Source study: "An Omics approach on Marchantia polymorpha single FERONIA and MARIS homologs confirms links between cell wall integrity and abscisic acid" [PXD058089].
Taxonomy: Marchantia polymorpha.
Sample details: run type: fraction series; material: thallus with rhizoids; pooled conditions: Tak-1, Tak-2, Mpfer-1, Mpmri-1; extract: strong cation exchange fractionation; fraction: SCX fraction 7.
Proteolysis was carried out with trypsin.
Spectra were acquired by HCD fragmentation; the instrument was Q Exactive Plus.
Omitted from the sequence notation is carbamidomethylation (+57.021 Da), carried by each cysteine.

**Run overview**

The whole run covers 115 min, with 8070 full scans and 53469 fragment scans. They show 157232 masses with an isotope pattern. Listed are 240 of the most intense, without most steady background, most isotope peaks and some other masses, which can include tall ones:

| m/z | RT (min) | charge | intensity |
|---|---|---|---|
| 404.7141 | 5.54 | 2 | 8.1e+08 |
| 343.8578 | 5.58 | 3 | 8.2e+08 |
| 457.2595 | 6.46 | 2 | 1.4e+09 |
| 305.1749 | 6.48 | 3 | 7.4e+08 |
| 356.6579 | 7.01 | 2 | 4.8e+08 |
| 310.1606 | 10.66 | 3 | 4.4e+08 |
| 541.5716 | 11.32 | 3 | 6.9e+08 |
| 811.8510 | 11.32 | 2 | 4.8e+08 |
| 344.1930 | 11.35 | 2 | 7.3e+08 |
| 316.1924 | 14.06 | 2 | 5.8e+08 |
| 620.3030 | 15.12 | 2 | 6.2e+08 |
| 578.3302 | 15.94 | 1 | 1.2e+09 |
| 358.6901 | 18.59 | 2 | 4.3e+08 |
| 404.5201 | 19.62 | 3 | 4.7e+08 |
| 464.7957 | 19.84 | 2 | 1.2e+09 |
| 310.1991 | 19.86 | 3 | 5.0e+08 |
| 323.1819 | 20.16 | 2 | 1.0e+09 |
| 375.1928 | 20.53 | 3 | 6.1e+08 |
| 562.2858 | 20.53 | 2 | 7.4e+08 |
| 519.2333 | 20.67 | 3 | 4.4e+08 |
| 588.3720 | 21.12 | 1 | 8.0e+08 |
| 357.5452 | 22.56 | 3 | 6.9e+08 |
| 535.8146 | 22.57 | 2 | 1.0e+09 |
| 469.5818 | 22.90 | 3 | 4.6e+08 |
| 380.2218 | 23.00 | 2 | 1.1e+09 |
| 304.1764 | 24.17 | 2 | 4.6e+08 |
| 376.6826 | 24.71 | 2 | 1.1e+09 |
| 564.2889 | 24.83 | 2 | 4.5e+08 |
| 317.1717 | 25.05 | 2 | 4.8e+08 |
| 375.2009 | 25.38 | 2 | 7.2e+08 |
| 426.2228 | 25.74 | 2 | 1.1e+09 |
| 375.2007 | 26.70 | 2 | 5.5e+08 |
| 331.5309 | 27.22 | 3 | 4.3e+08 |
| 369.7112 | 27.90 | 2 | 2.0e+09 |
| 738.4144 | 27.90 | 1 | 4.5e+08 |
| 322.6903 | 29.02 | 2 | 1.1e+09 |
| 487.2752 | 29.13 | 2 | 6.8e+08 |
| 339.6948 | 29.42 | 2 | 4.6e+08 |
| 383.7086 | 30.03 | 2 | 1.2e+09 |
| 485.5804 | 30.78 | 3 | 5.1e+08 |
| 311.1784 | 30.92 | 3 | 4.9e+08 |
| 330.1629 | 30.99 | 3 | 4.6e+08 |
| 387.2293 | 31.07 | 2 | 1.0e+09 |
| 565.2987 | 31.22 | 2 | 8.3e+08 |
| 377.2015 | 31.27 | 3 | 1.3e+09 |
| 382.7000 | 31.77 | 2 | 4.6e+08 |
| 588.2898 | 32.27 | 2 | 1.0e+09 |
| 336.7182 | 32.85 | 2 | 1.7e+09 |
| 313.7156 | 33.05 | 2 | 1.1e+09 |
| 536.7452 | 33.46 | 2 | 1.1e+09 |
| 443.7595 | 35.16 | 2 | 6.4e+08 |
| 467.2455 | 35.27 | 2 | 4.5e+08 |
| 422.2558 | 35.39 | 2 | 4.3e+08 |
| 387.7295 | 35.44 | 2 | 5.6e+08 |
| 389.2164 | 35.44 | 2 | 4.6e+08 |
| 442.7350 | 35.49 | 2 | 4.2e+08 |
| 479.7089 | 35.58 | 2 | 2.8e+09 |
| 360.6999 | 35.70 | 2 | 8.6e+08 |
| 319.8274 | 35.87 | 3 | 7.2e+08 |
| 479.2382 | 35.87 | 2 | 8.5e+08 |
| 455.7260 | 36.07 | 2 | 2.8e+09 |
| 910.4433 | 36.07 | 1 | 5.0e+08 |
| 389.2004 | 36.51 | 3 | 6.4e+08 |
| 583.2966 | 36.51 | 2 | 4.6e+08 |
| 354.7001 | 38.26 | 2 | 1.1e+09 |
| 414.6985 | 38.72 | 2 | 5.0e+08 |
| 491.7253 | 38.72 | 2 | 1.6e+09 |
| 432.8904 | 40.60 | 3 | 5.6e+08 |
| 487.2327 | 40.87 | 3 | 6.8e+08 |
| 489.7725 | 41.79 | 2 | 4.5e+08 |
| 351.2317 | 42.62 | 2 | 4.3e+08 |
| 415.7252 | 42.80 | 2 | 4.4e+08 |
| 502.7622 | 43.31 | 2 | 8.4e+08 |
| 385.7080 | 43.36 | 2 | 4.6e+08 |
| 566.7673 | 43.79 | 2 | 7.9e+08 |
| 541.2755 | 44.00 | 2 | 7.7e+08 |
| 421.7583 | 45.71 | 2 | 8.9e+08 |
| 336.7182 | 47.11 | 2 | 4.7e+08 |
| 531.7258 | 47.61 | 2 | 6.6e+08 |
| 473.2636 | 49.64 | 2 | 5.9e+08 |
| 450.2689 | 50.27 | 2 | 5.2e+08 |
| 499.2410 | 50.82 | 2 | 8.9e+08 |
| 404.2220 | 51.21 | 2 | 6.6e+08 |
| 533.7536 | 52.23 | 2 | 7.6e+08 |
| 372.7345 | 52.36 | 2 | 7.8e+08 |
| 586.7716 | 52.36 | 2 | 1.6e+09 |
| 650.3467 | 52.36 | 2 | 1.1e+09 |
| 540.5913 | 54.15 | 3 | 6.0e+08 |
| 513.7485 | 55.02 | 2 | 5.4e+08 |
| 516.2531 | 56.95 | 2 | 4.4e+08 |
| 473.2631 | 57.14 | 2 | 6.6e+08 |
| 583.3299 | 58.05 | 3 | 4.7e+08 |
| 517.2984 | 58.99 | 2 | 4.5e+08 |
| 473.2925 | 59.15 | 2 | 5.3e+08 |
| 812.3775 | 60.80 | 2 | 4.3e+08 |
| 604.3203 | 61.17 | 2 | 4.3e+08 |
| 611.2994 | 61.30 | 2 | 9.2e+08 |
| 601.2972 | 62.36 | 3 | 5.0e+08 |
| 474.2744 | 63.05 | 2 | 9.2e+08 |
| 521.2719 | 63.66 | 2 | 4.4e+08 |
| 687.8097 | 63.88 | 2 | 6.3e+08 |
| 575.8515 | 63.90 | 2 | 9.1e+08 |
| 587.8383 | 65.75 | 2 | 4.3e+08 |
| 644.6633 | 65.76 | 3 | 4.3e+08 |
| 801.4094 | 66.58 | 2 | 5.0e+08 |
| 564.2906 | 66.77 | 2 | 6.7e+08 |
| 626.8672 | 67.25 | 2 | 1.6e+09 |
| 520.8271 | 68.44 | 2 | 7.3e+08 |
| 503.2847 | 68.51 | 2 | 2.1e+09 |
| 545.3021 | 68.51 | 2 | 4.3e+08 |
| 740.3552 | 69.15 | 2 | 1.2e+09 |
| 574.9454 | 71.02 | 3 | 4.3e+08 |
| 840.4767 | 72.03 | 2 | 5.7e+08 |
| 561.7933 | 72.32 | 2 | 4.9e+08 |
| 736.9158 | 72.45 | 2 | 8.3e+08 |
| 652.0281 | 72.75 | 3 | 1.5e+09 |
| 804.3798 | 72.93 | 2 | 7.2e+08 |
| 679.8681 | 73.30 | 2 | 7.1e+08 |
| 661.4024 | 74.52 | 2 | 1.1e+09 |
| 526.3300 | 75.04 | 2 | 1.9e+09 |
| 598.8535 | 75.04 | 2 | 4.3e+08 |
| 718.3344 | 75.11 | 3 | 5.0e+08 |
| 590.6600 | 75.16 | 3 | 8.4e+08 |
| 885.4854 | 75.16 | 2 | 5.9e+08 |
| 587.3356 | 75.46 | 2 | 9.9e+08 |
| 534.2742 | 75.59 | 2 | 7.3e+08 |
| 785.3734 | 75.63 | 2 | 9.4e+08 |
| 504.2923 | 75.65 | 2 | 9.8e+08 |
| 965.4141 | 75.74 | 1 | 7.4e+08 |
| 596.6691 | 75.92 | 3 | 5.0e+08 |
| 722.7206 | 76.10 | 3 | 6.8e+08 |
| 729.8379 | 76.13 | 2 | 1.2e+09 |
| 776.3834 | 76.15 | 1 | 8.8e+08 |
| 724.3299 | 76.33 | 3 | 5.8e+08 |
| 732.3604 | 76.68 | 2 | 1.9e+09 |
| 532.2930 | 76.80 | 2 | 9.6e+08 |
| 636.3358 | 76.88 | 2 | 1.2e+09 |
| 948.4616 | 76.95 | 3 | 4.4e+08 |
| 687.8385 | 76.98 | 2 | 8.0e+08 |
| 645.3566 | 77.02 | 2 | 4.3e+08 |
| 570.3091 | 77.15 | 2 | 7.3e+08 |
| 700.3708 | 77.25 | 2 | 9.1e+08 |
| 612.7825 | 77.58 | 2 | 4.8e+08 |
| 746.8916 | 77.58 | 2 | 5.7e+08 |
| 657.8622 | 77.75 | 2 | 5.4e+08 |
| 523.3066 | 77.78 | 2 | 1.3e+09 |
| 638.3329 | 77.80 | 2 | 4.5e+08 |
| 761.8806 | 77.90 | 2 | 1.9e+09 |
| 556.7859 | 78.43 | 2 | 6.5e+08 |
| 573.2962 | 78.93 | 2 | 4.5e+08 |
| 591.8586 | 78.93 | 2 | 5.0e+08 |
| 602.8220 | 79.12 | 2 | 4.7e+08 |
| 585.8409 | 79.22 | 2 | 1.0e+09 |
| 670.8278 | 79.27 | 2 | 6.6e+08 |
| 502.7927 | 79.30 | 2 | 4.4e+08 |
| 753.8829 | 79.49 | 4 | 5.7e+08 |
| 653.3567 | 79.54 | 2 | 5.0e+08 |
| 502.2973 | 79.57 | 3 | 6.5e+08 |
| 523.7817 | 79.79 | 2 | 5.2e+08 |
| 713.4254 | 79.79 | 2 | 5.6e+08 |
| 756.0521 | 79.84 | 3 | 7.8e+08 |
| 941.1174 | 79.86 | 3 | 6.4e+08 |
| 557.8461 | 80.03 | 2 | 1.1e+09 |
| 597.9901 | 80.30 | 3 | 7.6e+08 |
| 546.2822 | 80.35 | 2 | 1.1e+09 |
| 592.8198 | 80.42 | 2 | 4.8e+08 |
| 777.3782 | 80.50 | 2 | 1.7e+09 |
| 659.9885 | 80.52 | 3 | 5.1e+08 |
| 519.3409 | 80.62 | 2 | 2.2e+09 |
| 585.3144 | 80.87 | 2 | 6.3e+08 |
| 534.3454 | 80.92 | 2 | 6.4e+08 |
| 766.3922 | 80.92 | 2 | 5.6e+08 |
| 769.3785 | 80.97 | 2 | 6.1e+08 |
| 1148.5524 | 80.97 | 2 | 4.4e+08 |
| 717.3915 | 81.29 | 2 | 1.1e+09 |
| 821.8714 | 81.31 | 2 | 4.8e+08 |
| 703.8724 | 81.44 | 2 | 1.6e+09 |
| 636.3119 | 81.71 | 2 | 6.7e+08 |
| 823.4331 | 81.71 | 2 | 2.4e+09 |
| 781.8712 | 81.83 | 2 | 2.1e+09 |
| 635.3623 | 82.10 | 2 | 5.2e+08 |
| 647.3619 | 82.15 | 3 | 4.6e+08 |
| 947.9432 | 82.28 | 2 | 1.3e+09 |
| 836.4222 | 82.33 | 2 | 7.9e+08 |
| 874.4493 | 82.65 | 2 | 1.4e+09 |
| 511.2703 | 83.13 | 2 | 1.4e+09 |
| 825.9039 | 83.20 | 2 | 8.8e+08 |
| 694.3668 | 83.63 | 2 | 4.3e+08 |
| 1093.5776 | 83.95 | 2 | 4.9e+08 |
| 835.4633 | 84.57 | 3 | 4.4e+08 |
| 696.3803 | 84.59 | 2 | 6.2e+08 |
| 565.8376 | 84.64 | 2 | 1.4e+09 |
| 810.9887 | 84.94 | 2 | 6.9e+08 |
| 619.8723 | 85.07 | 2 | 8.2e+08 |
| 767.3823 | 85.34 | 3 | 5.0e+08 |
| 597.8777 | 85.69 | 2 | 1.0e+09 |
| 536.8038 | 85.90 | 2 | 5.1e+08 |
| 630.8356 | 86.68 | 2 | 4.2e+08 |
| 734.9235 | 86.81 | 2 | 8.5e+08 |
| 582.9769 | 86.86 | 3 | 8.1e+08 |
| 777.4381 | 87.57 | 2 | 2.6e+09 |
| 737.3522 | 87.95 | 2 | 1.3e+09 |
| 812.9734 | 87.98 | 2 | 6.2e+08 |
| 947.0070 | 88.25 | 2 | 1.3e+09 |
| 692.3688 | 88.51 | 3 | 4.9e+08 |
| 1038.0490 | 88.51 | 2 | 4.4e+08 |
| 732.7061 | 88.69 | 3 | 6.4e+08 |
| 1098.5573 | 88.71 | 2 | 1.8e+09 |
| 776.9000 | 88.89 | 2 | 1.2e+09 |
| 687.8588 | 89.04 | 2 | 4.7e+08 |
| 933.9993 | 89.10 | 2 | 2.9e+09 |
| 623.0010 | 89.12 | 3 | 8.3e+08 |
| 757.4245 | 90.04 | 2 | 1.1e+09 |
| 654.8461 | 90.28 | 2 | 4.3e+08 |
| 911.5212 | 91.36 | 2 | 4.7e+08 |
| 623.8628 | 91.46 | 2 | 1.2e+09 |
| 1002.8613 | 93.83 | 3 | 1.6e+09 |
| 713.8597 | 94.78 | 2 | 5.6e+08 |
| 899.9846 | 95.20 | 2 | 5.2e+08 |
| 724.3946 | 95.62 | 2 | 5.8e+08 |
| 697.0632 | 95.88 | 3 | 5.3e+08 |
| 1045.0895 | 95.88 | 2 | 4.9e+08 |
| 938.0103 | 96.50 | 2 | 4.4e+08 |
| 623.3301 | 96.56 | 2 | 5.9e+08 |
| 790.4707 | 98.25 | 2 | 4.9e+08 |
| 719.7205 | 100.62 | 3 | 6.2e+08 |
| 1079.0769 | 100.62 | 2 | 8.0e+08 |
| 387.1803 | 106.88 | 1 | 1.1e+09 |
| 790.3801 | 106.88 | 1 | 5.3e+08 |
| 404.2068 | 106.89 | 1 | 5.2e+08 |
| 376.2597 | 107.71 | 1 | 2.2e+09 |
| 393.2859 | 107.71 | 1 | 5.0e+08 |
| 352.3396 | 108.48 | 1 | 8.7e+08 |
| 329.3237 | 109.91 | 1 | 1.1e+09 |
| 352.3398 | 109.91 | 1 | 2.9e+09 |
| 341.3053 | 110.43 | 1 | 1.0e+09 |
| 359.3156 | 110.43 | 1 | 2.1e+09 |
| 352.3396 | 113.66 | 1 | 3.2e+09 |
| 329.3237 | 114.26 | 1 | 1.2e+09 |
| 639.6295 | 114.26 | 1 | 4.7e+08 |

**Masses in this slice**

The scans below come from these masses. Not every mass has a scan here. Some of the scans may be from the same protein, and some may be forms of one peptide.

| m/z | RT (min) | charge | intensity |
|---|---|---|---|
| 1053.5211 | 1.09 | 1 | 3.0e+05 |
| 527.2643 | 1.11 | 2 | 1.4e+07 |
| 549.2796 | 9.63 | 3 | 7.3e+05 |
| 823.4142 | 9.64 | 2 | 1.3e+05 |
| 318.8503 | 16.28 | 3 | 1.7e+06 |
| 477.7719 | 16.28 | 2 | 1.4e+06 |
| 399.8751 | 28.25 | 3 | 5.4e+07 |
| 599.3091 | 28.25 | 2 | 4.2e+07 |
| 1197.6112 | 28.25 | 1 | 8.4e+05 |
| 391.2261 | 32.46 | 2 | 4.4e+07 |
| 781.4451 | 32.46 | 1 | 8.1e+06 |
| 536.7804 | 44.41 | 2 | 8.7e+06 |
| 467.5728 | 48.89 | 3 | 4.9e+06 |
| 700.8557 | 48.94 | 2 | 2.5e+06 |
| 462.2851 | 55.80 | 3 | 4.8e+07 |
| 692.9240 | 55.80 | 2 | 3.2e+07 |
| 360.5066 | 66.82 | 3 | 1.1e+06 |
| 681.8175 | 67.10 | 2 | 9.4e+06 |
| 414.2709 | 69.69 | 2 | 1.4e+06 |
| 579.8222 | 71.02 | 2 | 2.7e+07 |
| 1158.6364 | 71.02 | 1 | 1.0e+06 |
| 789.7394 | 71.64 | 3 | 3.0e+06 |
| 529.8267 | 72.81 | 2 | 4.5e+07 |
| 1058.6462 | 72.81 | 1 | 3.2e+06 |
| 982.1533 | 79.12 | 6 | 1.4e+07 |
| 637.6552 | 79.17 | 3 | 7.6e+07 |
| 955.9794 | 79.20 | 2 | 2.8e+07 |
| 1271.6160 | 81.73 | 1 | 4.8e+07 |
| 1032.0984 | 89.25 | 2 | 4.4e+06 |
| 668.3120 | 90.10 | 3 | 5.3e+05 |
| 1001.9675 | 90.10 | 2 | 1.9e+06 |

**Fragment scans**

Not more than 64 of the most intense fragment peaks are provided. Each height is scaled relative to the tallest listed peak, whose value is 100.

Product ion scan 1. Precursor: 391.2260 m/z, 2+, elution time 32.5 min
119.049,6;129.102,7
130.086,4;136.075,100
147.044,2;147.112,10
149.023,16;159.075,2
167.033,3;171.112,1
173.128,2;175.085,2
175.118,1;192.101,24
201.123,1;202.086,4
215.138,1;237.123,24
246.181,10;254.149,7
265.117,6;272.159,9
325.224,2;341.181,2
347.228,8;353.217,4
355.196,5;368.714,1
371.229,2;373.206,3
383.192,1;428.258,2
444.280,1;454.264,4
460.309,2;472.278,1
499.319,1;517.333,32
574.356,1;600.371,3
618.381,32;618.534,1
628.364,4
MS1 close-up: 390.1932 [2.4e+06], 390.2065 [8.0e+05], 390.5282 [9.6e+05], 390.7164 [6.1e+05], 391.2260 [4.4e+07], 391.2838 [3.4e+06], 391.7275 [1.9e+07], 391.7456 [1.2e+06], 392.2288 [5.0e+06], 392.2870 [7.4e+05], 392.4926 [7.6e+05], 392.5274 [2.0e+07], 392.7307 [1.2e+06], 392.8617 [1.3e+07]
Peak assignments: y1 +K (147.112); y2 +V (246.181); y3 +T (347.228); y4 +L (460.309); y5 +G (517.333); y6 +T (618.381); b2 +YT (265.117); y1-H2O (129.102); y1-NH3 (130.086); y5-H2O (499.319); y6-H2O (600.371); a2 (237.123); TG internal (159.075); GL internal (171.112); TV-CO internal (173.128); TV internal (201.123); LT internal (215.138); TGL-H2O internal (254.149); TGL internal (272.159); GLTV internal (371.229); TGLT internal (373.206); imm(Y) (136.075)
Putative peptide: YTGLTVK
Probability: 99%

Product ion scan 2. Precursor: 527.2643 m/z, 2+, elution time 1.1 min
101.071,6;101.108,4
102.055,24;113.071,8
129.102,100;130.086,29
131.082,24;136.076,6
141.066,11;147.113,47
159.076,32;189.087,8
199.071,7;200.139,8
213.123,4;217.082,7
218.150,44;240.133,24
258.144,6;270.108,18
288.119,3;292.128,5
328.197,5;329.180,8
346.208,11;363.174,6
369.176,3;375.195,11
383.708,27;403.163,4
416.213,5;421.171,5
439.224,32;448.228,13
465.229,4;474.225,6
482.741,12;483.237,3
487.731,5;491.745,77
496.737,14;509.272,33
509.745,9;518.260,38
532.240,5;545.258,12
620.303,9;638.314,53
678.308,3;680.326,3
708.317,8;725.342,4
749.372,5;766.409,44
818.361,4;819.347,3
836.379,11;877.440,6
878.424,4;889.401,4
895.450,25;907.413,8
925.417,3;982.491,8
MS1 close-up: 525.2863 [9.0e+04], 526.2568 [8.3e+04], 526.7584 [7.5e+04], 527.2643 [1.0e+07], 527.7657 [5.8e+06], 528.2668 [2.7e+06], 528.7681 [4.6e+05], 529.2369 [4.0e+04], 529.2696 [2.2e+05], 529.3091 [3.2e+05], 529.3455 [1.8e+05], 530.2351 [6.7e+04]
Peak assignments: y1 +K (147.113); y4 +KSM(ox) (509.272); y5 +E (638.314); y6 +S (725.342); y6++ (363.174); b3 +SLQ (329.180); b4 +S (416.213); b5 +E (545.258); b8 +KSM(ox) (907.413); y1-H2O (129.102); y1-NH3 (130.086); y5-H2O (620.303); y6-NH3 (708.317); y7-NH3 (836.379); b8-H2O (889.401); prec-H2O++ (518.260); imm(Q) (101.071); imm(K) (101.108); imm(E) (102.055)
Putative peptide: SLQSEKSM(ox)K
Probability: 90%

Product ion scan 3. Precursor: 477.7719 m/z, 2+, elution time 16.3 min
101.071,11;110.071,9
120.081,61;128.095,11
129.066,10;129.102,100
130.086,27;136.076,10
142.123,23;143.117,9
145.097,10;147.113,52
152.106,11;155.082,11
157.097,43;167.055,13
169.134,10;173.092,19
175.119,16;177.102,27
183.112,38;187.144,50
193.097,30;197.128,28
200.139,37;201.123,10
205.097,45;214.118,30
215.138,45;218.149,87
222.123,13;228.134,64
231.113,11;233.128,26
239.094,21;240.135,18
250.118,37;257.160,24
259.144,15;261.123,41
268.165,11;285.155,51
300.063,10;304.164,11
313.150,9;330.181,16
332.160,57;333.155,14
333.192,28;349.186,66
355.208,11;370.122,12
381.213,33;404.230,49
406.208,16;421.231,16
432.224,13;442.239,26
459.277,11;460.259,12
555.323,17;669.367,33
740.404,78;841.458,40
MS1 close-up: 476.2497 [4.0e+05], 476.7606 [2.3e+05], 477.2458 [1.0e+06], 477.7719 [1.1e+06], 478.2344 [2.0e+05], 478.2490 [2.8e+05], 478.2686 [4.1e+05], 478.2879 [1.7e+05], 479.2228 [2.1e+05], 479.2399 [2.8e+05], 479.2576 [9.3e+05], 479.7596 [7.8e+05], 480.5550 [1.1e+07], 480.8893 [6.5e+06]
Peak assignments: y1 +K (147.113); y2 +A (218.149); y3 +H (355.208); y4 +S (442.239); y5 +I (555.323); y6 +N (669.367); y7 +A (740.404); y8 +T (841.458); y8++ (421.231); b2 +LT (215.138); y1-H2O (129.102); y1-NH3 (130.086); y2-H2O (200.139); y2-NH3 (201.123); b2-H2O (197.128); b3-H2O (268.165); a2 (187.144); imm(H) (110.071)
Putative peptide: LTANISHAK
Probability: 99%

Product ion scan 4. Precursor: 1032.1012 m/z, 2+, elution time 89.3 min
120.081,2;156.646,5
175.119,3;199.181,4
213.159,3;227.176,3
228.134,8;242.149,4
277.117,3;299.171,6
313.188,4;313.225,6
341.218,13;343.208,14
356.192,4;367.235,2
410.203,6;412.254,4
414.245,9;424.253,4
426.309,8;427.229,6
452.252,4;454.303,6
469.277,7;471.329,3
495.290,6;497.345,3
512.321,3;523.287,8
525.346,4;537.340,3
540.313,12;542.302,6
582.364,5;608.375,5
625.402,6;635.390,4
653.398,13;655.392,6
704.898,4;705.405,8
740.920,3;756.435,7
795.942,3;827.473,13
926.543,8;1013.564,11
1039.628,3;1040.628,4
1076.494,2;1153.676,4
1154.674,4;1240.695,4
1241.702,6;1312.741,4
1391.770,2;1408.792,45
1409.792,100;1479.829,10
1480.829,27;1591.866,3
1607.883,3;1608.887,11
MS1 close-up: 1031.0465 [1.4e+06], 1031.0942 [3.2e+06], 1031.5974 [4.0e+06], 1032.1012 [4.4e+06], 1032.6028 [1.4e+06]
Peak assignments: y1 +R (175.119); y3 +PA (343.208); y4 +A (414.245); y5 +Q (542.302); y6 +L (655.392); y7 +T (756.435); y8 +A (827.473); y9 +V (926.543); y10 +L (1039.628); y11 +N (1153.676); y12 +S (1240.695); y14 +PA (1408.792); y14++ (704.898); y15 +A (1479.829); y16 +Q (1607.883); b2 +LL (227.176); b4 +GG (341.218); b5 +L (454.303); b6 +Q (582.364); b7 +A (653.398); y14-NH3 (1391.770); y16-NH3++ (795.942); b7-H2O (635.390); a2 (199.181); a4 (313.225); a5 (426.309); a7 (625.402); LGG internal (228.134); GLQ internal (299.171); LQA internal (313.188); GGLQ internal (356.192); y14++ iso1 (705.405); y10 iso1 (1040.628); y11 iso1 (1154.674); y12 iso1 (1241.702); y14 iso1 (1409.792); y15 iso1 (1480.829); y16 iso1 (1608.887)
Putative peptide: LLGGLQAPASNLVATLQAPAR with an M+2 precursor
Probability: 99%

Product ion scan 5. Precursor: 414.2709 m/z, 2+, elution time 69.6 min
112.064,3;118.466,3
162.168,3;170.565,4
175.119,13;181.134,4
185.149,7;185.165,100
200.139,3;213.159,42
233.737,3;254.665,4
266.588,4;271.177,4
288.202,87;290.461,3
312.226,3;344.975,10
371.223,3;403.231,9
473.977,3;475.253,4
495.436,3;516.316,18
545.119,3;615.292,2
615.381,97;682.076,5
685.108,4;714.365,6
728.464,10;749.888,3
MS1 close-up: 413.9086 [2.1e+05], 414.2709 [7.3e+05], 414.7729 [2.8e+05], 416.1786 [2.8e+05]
Peak assignments: y1 +R (175.119); y2 +I (288.202); y3 +D (403.231); y4 +L (516.316); y5 +V (615.381); y6 +I (728.464); b2 +VI (213.159); b3 +V (312.226); y2-NH3 (271.177); a2 (185.165)
Putative peptide: VIVLDIR
Probability: 99%

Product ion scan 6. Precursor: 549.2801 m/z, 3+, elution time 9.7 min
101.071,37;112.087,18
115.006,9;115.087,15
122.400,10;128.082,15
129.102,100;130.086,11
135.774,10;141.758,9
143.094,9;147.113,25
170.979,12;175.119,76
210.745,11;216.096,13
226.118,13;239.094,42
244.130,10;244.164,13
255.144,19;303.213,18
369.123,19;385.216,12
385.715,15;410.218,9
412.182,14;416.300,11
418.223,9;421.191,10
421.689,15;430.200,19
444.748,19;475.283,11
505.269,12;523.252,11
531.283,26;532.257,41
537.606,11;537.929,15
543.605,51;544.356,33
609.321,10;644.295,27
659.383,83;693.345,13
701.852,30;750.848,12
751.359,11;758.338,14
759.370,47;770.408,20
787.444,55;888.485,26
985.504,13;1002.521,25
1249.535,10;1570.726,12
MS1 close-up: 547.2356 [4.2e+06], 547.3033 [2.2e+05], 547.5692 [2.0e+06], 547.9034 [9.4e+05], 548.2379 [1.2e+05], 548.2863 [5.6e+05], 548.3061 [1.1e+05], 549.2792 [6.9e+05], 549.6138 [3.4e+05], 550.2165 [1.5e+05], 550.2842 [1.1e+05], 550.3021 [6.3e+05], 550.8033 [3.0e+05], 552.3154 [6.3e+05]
Peak assignments: y1 +R (175.119); y2 +K (303.213); y3 +L (416.300); y4 +Q (544.356); y5 +D (659.383); y6 +Q (787.444); y7 +T (888.485); y7++ (444.748); y8 +N (1002.521); y10++ +SQ (609.321); y12++ +AN (701.852); y13++ +D (759.370); b2 +KD (244.130); b6 (644.295); b7 +N (758.338); b8++ +T (430.200); y6-NH3 (770.408); y6-H2O++ (385.216); y6-NH3++ (385.715); y8-NH3 (985.504); y12-NH3++ (693.345); y13-NH3++ (750.848); b2-H2O (226.118); b4-NH3 (412.182); b8-H2O++ (421.191); b8-NH3++ (421.689); prec-NH3+++ (543.605); SQ internal (216.096); imm(Q) (101.071); imm(R-NH3) (112.087)
Putative peptide: KDANSQNTQDQLKR
Probability: 99%

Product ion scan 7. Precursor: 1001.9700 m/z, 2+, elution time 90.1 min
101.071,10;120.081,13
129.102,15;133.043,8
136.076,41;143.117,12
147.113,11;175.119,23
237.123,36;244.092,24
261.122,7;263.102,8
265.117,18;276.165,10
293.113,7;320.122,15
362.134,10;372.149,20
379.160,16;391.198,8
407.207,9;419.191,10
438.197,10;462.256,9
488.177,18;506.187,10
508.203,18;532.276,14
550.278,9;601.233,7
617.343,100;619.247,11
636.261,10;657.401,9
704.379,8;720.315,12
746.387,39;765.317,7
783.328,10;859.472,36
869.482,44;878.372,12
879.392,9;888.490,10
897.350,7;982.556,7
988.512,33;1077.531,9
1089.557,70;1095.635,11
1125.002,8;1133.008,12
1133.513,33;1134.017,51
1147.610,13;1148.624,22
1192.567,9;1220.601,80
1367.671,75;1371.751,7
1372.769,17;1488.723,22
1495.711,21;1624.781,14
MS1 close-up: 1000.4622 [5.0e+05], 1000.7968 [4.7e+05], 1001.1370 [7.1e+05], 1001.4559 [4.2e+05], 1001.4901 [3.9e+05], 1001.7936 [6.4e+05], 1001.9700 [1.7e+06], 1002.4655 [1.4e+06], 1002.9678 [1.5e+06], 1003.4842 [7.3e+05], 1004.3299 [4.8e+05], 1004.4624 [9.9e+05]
Peak assignments: y1 +R (175.119); y2 +T (276.165); y3 +M (407.207); y5 +PL (617.343); y6 +E (746.387); y7 +L (859.472); y8 +E (988.512); y9 +T (1089.557); y10 +M (1220.601); y11 +F (1367.671); y12 +Q (1495.711); y13 +E (1624.781); b2 +TY (265.117); b3 +N (379.160); b4 +E (508.203); b5 +Q (636.261); b6 +F (783.328); b3-NH3 (362.134); b6-H2O (765.317); b7-NH3 (897.350); a2 (237.123); NE internal (244.092); NEQ internal (372.149); imm(Q) (101.071); imm(F) (120.081); imm(Y) (136.076)
Putative peptide: TYNEQFMTELEPLMTR
Probability: 99%

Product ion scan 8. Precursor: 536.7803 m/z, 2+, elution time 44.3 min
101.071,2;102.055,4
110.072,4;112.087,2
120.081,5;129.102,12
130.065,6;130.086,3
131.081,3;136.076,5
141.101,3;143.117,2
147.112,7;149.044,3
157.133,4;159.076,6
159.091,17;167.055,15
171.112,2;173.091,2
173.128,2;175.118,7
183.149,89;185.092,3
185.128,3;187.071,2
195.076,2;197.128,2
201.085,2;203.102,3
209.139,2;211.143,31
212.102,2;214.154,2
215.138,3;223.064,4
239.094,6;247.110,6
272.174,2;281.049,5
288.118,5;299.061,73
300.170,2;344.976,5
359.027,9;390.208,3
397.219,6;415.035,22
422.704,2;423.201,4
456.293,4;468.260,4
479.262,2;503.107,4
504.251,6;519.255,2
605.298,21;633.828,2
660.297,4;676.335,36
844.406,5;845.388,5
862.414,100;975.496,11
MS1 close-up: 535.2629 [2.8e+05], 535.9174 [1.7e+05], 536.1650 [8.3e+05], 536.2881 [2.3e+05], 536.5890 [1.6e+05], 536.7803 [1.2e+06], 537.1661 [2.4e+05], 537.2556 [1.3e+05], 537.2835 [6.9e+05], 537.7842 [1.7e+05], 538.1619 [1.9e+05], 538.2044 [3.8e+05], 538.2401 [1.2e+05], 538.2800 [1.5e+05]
Peak assignments: y1 +R (175.118); y4 +TGG (390.208); y5 +N (504.251); y6 +T (605.298); y7 +A (676.335); y8 +W (862.414); y9 +I (975.496); b2 +PI (211.143); b3 +W (397.219); b4 +A (468.260); y8-H2O (844.406); y8-NH3 (845.388); y8-H2O++ (422.704); y8-NH3++ (423.201); a2 (183.149); TG-CO internal (131.081); TG internal (159.076); AT internal (173.091); IW-CO internal (272.174); IW internal (300.170); imm(R-NH3) (112.087); imm(W) (159.091)
Putative peptide: PIWATNTGGR
Probability: 99%

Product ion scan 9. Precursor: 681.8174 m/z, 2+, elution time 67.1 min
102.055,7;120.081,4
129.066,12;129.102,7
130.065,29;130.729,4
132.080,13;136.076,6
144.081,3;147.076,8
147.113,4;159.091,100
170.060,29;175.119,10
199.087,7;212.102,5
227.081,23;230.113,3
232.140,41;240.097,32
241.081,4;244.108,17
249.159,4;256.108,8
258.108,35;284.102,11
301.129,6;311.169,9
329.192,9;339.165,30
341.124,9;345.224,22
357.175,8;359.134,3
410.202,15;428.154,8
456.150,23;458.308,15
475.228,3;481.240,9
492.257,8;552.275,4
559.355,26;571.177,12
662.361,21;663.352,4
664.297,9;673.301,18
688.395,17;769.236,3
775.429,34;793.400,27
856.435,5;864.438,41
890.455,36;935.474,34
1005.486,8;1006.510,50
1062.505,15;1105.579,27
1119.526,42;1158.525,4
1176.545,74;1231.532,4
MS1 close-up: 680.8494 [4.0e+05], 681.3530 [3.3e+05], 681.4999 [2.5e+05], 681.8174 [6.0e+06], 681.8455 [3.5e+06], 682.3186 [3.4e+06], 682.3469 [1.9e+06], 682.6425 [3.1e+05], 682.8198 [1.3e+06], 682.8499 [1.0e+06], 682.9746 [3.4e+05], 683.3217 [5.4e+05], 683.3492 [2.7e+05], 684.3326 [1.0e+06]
Peak assignments: y1 +R (175.119); y2 +G (232.140); y3 +L (345.224); y4 +L (458.308); y5 +T (559.355); y6 +E (688.395); y7 +S (775.429); y8 +D (890.455); y9 +D (1005.486); y10 +G (1062.505); y11 +G (1119.526); y12 +G (1176.545); b2 +WG (244.108); b3 +G (301.129); prec-NH3++ (673.301); imm(E) (102.055); imm(W) (159.091)
Putative peptide: WGGGDDSETLLGR
Probability: 99%
Probable second peptide in the scan: EQVAAAMGIYGPR (2+, m/z 681.84): b2 (258.108); y3 (329.192); b3 (357.175); y4 (492.257); y6 (662.361); y7 (793.400); y8 (864.438); y9 (935.474); y10 (1006.510); y11 (1105.579)

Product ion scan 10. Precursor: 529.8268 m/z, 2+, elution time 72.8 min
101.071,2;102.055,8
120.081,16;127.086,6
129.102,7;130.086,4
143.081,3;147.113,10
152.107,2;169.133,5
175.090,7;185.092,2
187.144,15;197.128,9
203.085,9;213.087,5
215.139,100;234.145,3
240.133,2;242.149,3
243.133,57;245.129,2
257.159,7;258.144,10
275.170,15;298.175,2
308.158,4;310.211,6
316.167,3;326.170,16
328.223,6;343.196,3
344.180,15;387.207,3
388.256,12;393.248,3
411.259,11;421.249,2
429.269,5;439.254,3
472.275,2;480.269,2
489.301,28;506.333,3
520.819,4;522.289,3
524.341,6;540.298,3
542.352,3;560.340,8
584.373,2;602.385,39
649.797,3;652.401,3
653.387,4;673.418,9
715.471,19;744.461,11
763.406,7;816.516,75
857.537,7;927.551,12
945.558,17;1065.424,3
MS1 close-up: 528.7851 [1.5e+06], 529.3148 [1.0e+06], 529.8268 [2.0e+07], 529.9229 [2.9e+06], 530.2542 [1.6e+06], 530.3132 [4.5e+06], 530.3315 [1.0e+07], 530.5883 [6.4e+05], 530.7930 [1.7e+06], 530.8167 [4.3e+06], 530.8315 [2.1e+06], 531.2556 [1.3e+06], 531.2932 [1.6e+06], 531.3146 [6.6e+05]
Peak assignments: y1 +K (147.113); y2 +Q (275.170); y3 +L (388.256); y4 +T (489.301); y5 +L (602.385); y6 +L (715.471); y7 +T (816.516); y8 +E (945.558); b2 +LE (243.133); b3 +T (344.180); y1-H2O (129.102); y1-NH3 (130.086); y2-H2O (257.159); y2-NH3 (258.144); y4-NH3 (472.275); y5-H2O (584.373); y8-H2O (927.551); b3-H2O (326.170); b4-H2O (439.254); b6-H2O (653.387); a2 (215.139); prec-H2O++ (520.819); LQ internal (242.149); TLL-H2O internal (310.211); TLL internal (328.223); TLQ internal (343.196); TLLT internal (429.269); imm(Q) (101.071); imm(E) (102.055)
Putative peptide: LETLLTLQK
Probability: 99%

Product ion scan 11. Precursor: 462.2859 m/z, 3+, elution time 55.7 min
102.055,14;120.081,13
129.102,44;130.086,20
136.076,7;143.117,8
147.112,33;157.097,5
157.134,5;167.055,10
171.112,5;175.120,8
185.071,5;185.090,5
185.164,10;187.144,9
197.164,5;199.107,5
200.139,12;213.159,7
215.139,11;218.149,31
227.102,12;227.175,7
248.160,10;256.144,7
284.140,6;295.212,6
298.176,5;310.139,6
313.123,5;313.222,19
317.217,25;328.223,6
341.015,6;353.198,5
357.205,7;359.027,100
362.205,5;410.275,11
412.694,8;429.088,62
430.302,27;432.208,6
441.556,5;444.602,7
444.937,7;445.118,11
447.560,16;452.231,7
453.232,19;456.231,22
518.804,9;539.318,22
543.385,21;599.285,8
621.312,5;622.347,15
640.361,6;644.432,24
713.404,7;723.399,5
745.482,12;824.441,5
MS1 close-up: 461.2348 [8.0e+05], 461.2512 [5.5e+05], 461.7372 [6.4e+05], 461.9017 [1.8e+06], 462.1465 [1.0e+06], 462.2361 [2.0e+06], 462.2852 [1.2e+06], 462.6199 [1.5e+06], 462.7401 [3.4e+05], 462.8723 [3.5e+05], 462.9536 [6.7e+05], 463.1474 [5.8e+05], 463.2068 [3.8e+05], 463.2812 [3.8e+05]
Peak assignments: y1 +K (147.112); y2 +A (218.149); y3 +V (317.217); y4 +I (430.302); y5 +L (543.385); y6 +T (644.432); y7 +T (745.482); b2 +KA (200.139); b3 +L (313.222); b4 +P (410.275); b5 +E (539.318); b6 +T (640.361); y1-H2O (129.102); y1-NH3 (130.086); b3-H2O (295.212); b7-H2O (723.399); b7-H2O++ (362.205); TLI internal (328.223); imm(E) (102.055)
Putative peptide: KALPETTTLIVAK
Probability: 99%

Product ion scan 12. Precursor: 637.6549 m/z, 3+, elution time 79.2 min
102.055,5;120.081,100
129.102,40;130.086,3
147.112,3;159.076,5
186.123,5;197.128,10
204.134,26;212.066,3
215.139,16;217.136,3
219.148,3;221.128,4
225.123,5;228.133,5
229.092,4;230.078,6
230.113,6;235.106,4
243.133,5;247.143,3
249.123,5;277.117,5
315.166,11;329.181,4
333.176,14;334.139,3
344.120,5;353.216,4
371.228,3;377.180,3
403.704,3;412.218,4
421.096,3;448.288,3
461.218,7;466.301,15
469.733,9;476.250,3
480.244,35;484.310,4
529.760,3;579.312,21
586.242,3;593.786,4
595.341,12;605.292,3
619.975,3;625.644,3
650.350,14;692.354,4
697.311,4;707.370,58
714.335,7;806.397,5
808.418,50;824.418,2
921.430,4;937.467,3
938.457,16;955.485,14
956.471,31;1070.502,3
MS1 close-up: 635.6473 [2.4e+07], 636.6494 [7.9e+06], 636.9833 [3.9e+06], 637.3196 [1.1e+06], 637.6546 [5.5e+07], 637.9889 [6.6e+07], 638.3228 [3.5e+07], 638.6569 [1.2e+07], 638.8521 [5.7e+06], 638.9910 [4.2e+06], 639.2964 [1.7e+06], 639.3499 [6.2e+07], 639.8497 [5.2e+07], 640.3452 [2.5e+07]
Peak assignments: y1 +K (147.112); y2 +G (204.134); y3 +E (333.176); y4 +F (480.244); y5 +V (579.312); y6 +A (650.350); y7 +G (707.370); y8 +T (808.418); y9 +F (955.485); b2 +EL (243.133); b3 +K (371.228); b4 +L (484.310); b8 (956.471); y1-H2O (129.102); y1-NH3 (130.086); y2-H2O (186.123); y3-H2O (315.166); y9-H2O (937.467); b2-H2O (225.123); b3-H2O (353.216); b4-H2O (466.301); b5-H2O (595.341); b7-NH3 (824.418); b7-H2O++ (412.218); b8-H2O (938.457); b8-H2O++ (469.733); b10-H2O++ (593.786); a1 (102.055); a2 (215.139); TG internal (159.076); VF-CO internal (219.148); FT-CO internal (221.128); GAV internal (228.133); NN internal (229.092); ND internal (230.078); TGA internal (230.113); VF internal (247.143); FT internal (249.123); FE internal (277.117); TGAV internal (329.181); FEG internal (334.139); NND internal (344.120); FTGA internal (377.180); imm(F) (120.081)
Putative peptide: ELKLENNDFTGAVFEGK
Probability: 99%

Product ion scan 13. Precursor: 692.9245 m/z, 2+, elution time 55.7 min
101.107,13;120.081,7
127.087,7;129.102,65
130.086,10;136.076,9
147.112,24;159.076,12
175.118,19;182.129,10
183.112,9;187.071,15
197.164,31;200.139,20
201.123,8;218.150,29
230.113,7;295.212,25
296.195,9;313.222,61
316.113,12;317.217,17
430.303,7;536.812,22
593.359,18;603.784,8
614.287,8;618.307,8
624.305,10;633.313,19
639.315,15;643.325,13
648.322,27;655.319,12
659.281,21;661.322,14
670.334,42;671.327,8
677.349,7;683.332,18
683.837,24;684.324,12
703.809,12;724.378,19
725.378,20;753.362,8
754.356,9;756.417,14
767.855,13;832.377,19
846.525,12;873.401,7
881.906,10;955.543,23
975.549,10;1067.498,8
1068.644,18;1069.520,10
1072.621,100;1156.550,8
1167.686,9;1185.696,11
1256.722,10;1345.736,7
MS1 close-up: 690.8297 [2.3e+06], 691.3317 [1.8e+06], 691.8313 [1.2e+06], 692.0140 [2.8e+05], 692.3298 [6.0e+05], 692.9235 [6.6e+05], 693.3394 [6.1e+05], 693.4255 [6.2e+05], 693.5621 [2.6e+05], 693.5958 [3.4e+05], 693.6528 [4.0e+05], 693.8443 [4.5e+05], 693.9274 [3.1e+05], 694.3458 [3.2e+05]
The same neutral mass as scan 11, at another charge and at about the same time. Recurring here: that scan's b2, b3, y1, y2, y3 and y4.
Peak assignments: y1 +K (147.112); y2 +A (218.150); y3 +V (317.217); y4 +I (430.303); y8 (846.525); y10 +PE (1072.621); y10++ (536.812); y11 +L (1185.696); y11++ (593.359); b2 +KA (200.139); b3 +L (313.222); b9 (955.543); b11 +IV (1167.686); y1-H2O (129.102); y1-NH3 (130.086); y2-NH3 (201.123); b2-H2O (182.129); b2-NH3 (183.112); b3-H2O (295.212); b3-NH3 (296.195); b7-NH3 (724.378); a1 (101.107); PETTTL internal (643.325)
Putative peptide: KALPETTTLIVAK
Probability: 99%

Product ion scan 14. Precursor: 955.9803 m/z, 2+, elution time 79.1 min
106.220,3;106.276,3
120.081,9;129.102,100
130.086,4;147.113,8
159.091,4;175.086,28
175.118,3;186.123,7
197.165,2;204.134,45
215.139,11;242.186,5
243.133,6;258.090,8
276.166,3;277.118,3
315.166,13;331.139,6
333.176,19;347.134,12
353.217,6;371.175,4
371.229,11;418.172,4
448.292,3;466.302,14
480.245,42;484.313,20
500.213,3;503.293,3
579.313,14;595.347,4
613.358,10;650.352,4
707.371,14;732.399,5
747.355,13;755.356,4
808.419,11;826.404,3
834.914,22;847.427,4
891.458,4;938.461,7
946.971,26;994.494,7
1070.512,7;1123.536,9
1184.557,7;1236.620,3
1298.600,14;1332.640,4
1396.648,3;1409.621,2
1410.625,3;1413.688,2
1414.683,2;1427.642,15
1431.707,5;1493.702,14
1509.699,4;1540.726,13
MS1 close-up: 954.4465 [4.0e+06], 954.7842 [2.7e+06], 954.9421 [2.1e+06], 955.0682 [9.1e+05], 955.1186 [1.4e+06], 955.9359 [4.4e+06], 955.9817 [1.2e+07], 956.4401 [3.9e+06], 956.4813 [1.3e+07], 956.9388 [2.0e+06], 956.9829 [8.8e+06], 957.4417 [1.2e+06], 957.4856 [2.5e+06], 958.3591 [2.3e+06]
Same neutral mass as scan 12, in a different charge state and at about the same time. Shared peaks include scan 12's y1, y2, y3, y4, y5, y6, y7 and y8.
Peak assignments: y1 +K (147.113); y2 +G (204.134); y3 +E (333.176); y4 +F (480.245); y5 +V (579.313); y6 +A (650.352); y7 +G (707.371); y8 +T (808.419); y10 +DF (1070.512); y11 +N (1184.557); y12 +N (1298.600); y13 +E (1427.642); y14 +L (1540.726); y15++ +K (834.914); y16++ +L (891.458); b2 +EL (243.133); b3 +K (371.229); b4 +L (484.313); b5 +E (613.358); b12 (1332.640); b13 +V (1431.707); y1-H2O (129.102); y1-NH3 (130.086); y2-H2O (186.123); y3-H2O (315.166); y13-H2O (1409.621); y13-NH3 (1410.625); y15-NH3++ (826.404); b3-H2O (353.217); b4-H2O (466.302); b5-H2O (595.347); b8-H2O (938.461); b13-H2O (1413.688); b13-NH3 (1414.683); a2 (215.139); prec-H2O++ (946.971); LK internal (242.186); FE internal (277.118); imm(F) (120.081)
Putative peptide: ELKLENNDFTGAVFEGK
Probability: 99%

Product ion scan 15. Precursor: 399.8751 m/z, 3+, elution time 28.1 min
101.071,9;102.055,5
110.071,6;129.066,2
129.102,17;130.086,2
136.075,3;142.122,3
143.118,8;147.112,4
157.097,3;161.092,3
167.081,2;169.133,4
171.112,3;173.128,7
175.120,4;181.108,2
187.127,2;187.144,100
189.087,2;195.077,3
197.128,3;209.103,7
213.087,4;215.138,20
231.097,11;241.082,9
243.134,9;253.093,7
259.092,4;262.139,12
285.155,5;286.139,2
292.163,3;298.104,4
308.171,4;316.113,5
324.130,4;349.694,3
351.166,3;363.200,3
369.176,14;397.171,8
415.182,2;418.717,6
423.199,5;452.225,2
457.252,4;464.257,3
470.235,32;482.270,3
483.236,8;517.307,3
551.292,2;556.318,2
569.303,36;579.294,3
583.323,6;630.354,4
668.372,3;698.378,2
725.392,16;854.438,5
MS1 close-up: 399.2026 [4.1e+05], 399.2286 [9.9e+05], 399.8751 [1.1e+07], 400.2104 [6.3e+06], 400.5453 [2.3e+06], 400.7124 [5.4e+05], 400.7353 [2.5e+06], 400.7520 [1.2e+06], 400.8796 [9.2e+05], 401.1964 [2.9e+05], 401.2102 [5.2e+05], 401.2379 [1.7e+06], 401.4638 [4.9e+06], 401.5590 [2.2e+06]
Peak assignments: y1 +K (147.112); y2 +D (262.139); y4 +AH (470.235); y5 +V (569.303); y5++ (285.155); y6 +V (668.372); y7 +G (725.392); y7++ (363.200); y8 +E (854.438); b2 +TL (215.138); y1-H2O (129.102); y1-NH3 (130.086); y4-H2O (452.225); y5-H2O (551.292); y8-H2O++ (418.717); y9-H2O++ (483.236); b2-H2O (197.128); a2 (187.144); VA-CO internal (143.118); GV internal (157.097); VA internal (171.112); AH-CO internal (181.108); AH internal (209.103); EE-CO internal (231.097); EE-H2O internal (241.082); LE internal (243.134); HD internal (253.093); EE internal (259.092); EGV internal (286.139); EEG-H2O internal (298.104); VAH internal (308.171); EEG internal (316.113); AHD internal (324.130); EEGV internal (415.182); VAHD internal (423.199); imm(E) (102.055); imm(H) (110.071)
Putative peptide: TLEEGVVAHDK
Probability: 99%

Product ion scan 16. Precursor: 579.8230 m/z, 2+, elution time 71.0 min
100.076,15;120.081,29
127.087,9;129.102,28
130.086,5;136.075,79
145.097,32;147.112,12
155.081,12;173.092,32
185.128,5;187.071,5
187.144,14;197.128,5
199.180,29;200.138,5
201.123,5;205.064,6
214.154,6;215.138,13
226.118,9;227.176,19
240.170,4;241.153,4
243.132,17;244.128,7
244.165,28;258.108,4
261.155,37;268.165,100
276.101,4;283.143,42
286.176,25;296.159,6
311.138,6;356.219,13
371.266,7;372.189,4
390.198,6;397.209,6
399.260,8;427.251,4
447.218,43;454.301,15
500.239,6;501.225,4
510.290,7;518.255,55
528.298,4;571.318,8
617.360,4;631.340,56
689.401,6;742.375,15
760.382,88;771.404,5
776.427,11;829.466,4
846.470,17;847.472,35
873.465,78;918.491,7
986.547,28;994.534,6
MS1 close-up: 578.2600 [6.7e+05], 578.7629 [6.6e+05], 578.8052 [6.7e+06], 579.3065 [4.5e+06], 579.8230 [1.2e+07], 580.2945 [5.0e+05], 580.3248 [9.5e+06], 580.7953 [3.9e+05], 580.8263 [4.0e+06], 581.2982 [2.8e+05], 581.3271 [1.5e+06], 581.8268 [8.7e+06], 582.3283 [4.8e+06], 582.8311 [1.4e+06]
Peak assignments: y1 +K (147.112); y2 +N (261.155); y3 +E (390.198); y4 +G (447.218); y5 +A (518.255); y6 +L (631.340); y7 +E (760.382); y8 +L (873.465); y9 +L (986.547); b2 +AT (173.092); b3 +L (286.176); b4 +L (399.260); b5 +E (528.298); y1-H2O (129.102); y1-NH3 (130.086); y2-NH3 (244.128); y3-H2O (372.189); y5-NH3 (501.225); y7-H2O (742.375); b2-H2O (155.081); b3-H2O (268.165); b5-H2O (510.290); a2 (145.097); a4 (371.266); LA internal (185.128); GE internal (187.071); TL-CO internal (187.144); TL-H2O internal (197.128); LL-CO internal (199.180); TL internal (215.138); LL internal (227.176); LE internal (243.132); AGE internal (258.108); LLE internal (356.219); LELA internal (427.251)
Putative peptide: ATLLELAGENK
Probability: 99%

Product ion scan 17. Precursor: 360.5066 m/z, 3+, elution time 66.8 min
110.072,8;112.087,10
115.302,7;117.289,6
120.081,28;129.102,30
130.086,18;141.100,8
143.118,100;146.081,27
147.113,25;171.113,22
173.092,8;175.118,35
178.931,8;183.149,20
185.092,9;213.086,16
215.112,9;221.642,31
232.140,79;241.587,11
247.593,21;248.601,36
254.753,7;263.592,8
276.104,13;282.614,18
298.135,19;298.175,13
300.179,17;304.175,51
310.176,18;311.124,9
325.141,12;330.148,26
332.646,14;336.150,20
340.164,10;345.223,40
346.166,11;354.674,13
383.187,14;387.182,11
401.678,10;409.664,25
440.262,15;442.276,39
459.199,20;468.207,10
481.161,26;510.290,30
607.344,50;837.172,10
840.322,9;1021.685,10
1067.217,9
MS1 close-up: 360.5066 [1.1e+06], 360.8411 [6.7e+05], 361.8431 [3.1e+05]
Peak assignments: -
Putative peptide: not identified

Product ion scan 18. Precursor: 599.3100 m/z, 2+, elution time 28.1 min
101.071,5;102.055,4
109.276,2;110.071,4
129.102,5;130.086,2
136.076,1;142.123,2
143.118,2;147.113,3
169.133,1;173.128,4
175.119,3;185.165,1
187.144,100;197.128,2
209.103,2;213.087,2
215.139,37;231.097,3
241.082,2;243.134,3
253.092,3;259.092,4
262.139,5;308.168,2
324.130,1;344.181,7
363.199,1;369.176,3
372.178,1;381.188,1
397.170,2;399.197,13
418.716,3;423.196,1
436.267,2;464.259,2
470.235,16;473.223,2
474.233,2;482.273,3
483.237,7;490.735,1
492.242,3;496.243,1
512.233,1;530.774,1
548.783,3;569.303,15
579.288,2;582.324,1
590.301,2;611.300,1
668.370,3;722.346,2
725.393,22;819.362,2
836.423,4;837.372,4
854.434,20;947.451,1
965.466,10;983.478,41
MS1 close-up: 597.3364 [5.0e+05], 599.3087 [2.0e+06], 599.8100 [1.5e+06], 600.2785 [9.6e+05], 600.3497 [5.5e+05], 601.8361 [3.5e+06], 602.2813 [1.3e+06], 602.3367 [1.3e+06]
Same neutral mass as scan 15, at another charge and at about the same time. Shared peaks include that scan's y1, y2, y4, y5, y6, y7, y7++ and y8.
Peak assignments: y1 +K (147.113); y2 +D (262.139); y3 +H (399.197); y4 +A (470.235); y5 +V (569.303); y6 +V (668.370); y7 +G (725.393); y7++ (363.199); y8 +E (854.434); y9 +E (983.478); y9++ (492.242); y10++ +L (548.783); b2 +TL (215.139); b3 +E (344.181); b4 +E (473.223); y1-H2O (129.102); y1-NH3 (130.086); y3-H2O (381.188); y8-H2O (836.423); y8-H2O++ (418.716); y9-H2O (965.466); y9-H2O++ (483.237); b2-H2O (197.128); b5-H2O (512.233); b6-H2O (611.300); a2 (187.144); prec-H2O++ (590.301); AH internal (209.103); EE-CO internal (231.097); EE-H2O internal (241.082); LE internal (243.134); HD internal (253.092); EE internal (259.092); AHD internal (324.130); LEE internal (372.178); VAHD internal (423.196); imm(E) (102.055); imm(H) (110.071)
Putative peptide: TLEEGVVAHDK
Probability: 99%

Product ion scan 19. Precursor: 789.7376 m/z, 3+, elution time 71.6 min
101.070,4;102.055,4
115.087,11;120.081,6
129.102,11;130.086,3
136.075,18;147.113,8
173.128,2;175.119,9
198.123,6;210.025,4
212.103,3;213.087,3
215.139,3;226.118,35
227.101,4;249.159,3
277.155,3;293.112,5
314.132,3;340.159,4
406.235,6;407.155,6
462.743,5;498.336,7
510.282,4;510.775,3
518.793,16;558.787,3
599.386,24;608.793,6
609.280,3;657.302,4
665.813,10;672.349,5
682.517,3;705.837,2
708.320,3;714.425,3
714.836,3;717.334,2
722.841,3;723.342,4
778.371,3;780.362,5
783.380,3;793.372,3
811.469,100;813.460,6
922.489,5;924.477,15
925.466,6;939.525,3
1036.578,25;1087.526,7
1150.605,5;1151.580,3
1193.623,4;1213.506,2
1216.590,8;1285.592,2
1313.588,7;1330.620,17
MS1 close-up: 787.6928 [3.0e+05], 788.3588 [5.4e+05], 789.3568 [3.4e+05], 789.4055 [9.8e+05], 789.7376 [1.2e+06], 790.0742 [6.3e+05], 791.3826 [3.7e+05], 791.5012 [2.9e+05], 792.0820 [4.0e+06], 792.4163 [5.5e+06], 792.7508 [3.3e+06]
Peak assignments: y1 +R (175.119); y4 +PLL (498.336); y5 +T (599.386); y6 +D (714.425); y7 +P (811.469); y7++ (406.235); y8 +Q (939.525); y9 +P (1036.578); y9++ (518.793); y10 +N (1150.605); b8 (924.477); b8++ (462.743); b9 +Y (1087.526); b10 +E (1216.590); b10++ (608.793); b11 +N (1330.620); b11++ (665.813); b13++ +PQ (778.371); y8-NH3 (922.489); y9-NH3++ (510.282); b2-H2O (226.118); b2-NH3 (227.101); b7-H2O (793.372); b11-NH3 (1313.588); b11-NH3++ (657.302); b12-NH3++ (705.837); NP internal (212.103); PD internal (213.087); TI internal (215.139); IY-CO internal (249.159); IY internal (277.155); YE internal (293.112); PDT internal (314.132); NPQ internal (340.159); YEN internal (407.155); imm(Q) (101.070); imm(E) (102.055); imm(Y) (136.075)
Putative peptide: DKEHSTIIYENPQPDTPLLR with an M+1 precursor
Probability: 99%

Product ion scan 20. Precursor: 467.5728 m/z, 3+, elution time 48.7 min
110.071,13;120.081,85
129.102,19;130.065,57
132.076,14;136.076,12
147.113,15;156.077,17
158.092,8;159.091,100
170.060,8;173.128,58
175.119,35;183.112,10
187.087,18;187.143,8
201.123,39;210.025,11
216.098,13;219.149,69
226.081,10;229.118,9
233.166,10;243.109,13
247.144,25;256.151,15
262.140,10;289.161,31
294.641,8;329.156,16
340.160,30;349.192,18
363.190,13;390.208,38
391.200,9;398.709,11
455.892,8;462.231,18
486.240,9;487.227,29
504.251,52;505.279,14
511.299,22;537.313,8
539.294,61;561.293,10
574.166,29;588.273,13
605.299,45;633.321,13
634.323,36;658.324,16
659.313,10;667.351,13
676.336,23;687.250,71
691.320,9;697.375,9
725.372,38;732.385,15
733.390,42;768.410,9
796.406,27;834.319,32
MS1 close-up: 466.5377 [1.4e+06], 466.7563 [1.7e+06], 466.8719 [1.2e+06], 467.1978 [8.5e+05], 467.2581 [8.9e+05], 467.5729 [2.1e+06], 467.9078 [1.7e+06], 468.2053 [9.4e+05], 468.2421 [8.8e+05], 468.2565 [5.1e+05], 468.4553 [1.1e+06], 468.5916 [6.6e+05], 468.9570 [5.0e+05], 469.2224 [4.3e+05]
Compared with scan 8, the neutral mass is about 328.15 Da heavier. The peaks in common include that scan's y1, y4, y5, y6 and y7. Moved by the same mass: that scan's b2 to 539.294 (b5 here), b3 to 725.372 (b6 here), b4 to 796.406 (b7 here).
Peak assignments: y1 +R (175.119); y3 +GG (289.161); y4 +T (390.208); y5 +N (504.251); y6 +T (605.299); y7 +A (676.336); b3 +N(deam)GR (329.156); b5 +PI (539.294); b6 +W (725.372); b6++ (363.190); b7 +A (796.406); b7++ (398.709); y1-NH3 (158.092); y5-H2O (486.240); y5-NH3 (487.227); y6-NH3 (588.273); y6-NH3++ (294.641); y7-H2O (658.324); y7-NH3 (659.313); b3-H2O++ (156.077); a5 (511.299); a6 (697.375); a7 (768.410); TGG internal (216.098); imm(W) (159.091)
Putative peptide: N(deam)GRPIWATNTGGR
Probability: 95%

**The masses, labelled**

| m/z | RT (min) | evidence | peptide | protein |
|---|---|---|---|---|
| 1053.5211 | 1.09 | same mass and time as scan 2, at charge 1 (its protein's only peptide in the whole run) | SLQSEKSM(ox)K | Multiple inositol polyphosphate phosphatase 1 (A0AAF6AKE1) (rests on one peptide) |
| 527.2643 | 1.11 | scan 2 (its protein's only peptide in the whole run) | SLQSEKSM(ox)K | Multiple inositol polyphosphate phosphatase 1 (A0AAF6AKE1) (rests on one peptide) |
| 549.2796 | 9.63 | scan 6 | KDANSQNTQDQLKR | Uncharacterized protein (A0A176WT26) |
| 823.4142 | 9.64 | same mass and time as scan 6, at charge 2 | KDANSQNTQDQLKR | Uncharacterized protein (A0A176WT26) |
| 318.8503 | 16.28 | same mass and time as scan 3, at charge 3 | LTANISHAK | Uncharacterized protein (A0A176VRQ0) |
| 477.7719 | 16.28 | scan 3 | LTANISHAK | Uncharacterized protein (A0A176VRQ0) |
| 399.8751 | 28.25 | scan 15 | TLEEGVVAHDK | Uncharacterized protein (A0A176VRQ0) |
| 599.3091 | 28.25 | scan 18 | TLEEGVVAHDK | Uncharacterized protein (A0A176VRQ0) |
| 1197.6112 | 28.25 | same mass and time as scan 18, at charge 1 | TLEEGVVAHDK | Uncharacterized protein (A0A176VRQ0) |
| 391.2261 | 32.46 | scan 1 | YTGLTVK | Large ribosomal subunit protein uL10c (A0A176VQZ5) |
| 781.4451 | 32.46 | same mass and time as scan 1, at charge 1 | YTGLTVK | Large ribosomal subunit protein uL10c (A0A176VQZ5) |
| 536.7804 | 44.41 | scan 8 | PIWATNTGGR | Bulb-type lectin domain-containing protein (A0A176VMV8) |
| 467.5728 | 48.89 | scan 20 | N(deam)GRPIWATNTGGR | Bulb-type lectin domain-containing protein (A0A176VMV8) |
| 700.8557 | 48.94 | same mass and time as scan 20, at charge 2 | N(deam)GRPIWATNTGGR | Bulb-type lectin domain-containing protein (A0A176VMV8) |
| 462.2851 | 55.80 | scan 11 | KALPETTTLIVAK | Large ribosomal subunit protein uL10c (A0A176VQZ5) |
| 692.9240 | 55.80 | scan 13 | KALPETTTLIVAK | Large ribosomal subunit protein uL10c (A0A176VQZ5) |
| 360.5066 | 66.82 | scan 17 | unknown | - |
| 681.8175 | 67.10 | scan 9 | WGGGDDSETLLGR | NADP-dependent oxidoreductase domain-containing protein (A0A2R6WR77) |
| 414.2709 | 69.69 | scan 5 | VIVLDIR | Uncharacterized protein (A0A176WT26) |
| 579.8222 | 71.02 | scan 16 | ATLLELAGENK | Uncharacterized protein (A0A176VRQ0) |
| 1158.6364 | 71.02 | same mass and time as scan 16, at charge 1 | ATLLELAGENK | Uncharacterized protein (A0A176VRQ0) |
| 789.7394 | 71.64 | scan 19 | DKEHSTIIYENPQPDTPLLR with an M+1 precursor | Uncharacterized protein (A0A176WT26) |
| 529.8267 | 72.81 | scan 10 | LETLLTLQK | Uncharacterized protein (A0A176VRQ0) |
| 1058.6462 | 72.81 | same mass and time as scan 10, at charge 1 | LETLLTLQK | Uncharacterized protein (A0A176VRQ0) |
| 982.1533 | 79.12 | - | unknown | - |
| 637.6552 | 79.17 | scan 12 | ELKLENNDFTGAVFEGK | Large ribosomal subunit protein uL10c (A0A176VQZ5) |
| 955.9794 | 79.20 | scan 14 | ELKLENNDFTGAVFEGK | Large ribosomal subunit protein uL10c (A0A176VQZ5) |
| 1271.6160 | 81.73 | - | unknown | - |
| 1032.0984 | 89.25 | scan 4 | LLGGLQAPASNLVATLQAPAR with an M+2 precursor | Large ribosomal subunit protein uL10c (A0A176VQZ5) |
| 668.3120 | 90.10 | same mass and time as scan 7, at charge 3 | TYNEQFMTELEPLMTR | NADP-dependent oxidoreductase domain-containing protein (A0A2R6WR77) |
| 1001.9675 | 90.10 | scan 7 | TYNEQFMTELEPLMTR | NADP-dependent oxidoreductase domain-containing protein (A0A2R6WR77) |

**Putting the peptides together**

- Scans 1, 4, 11, 12, 13 and 14: 4 peptides of Large ribosomal subunit protein uL10c (AXG93_1544s1130, A0A176VQZ5). These scans cover residues 92-98, 105-117, 164-180 and 203-223 of its 382 residues.
- Scans 3, 10, 15, 16 and 18: 4 peptides of Uncharacterized protein (AXG93_1231s1150, A0A176VRQ0). These scans cover residues 196-224 and 238-248 of its 289 residues.
- Scans 5, 6 and 19: 3 peptides of Uncharacterized protein (AXG93_2587s1470, A0A176WT26). These scans cover residues 6-19, 207-226 and 247-253 of its 508 residues.
- Scans 7 and 9: 2 peptides of NADP-dependent oxidoreductase domain-containing protein (MARPO_0064s0050, A0A2R6WR77). These scans cover residues 155-167 and 331-346 of its 422 residues.
- Scans 8 and 20: 2 peptides of Bulb-type lectin domain-containing protein (AXG93_868s1330, A0A176VMV8). These scans cover residues 72-84 of its 180 residues.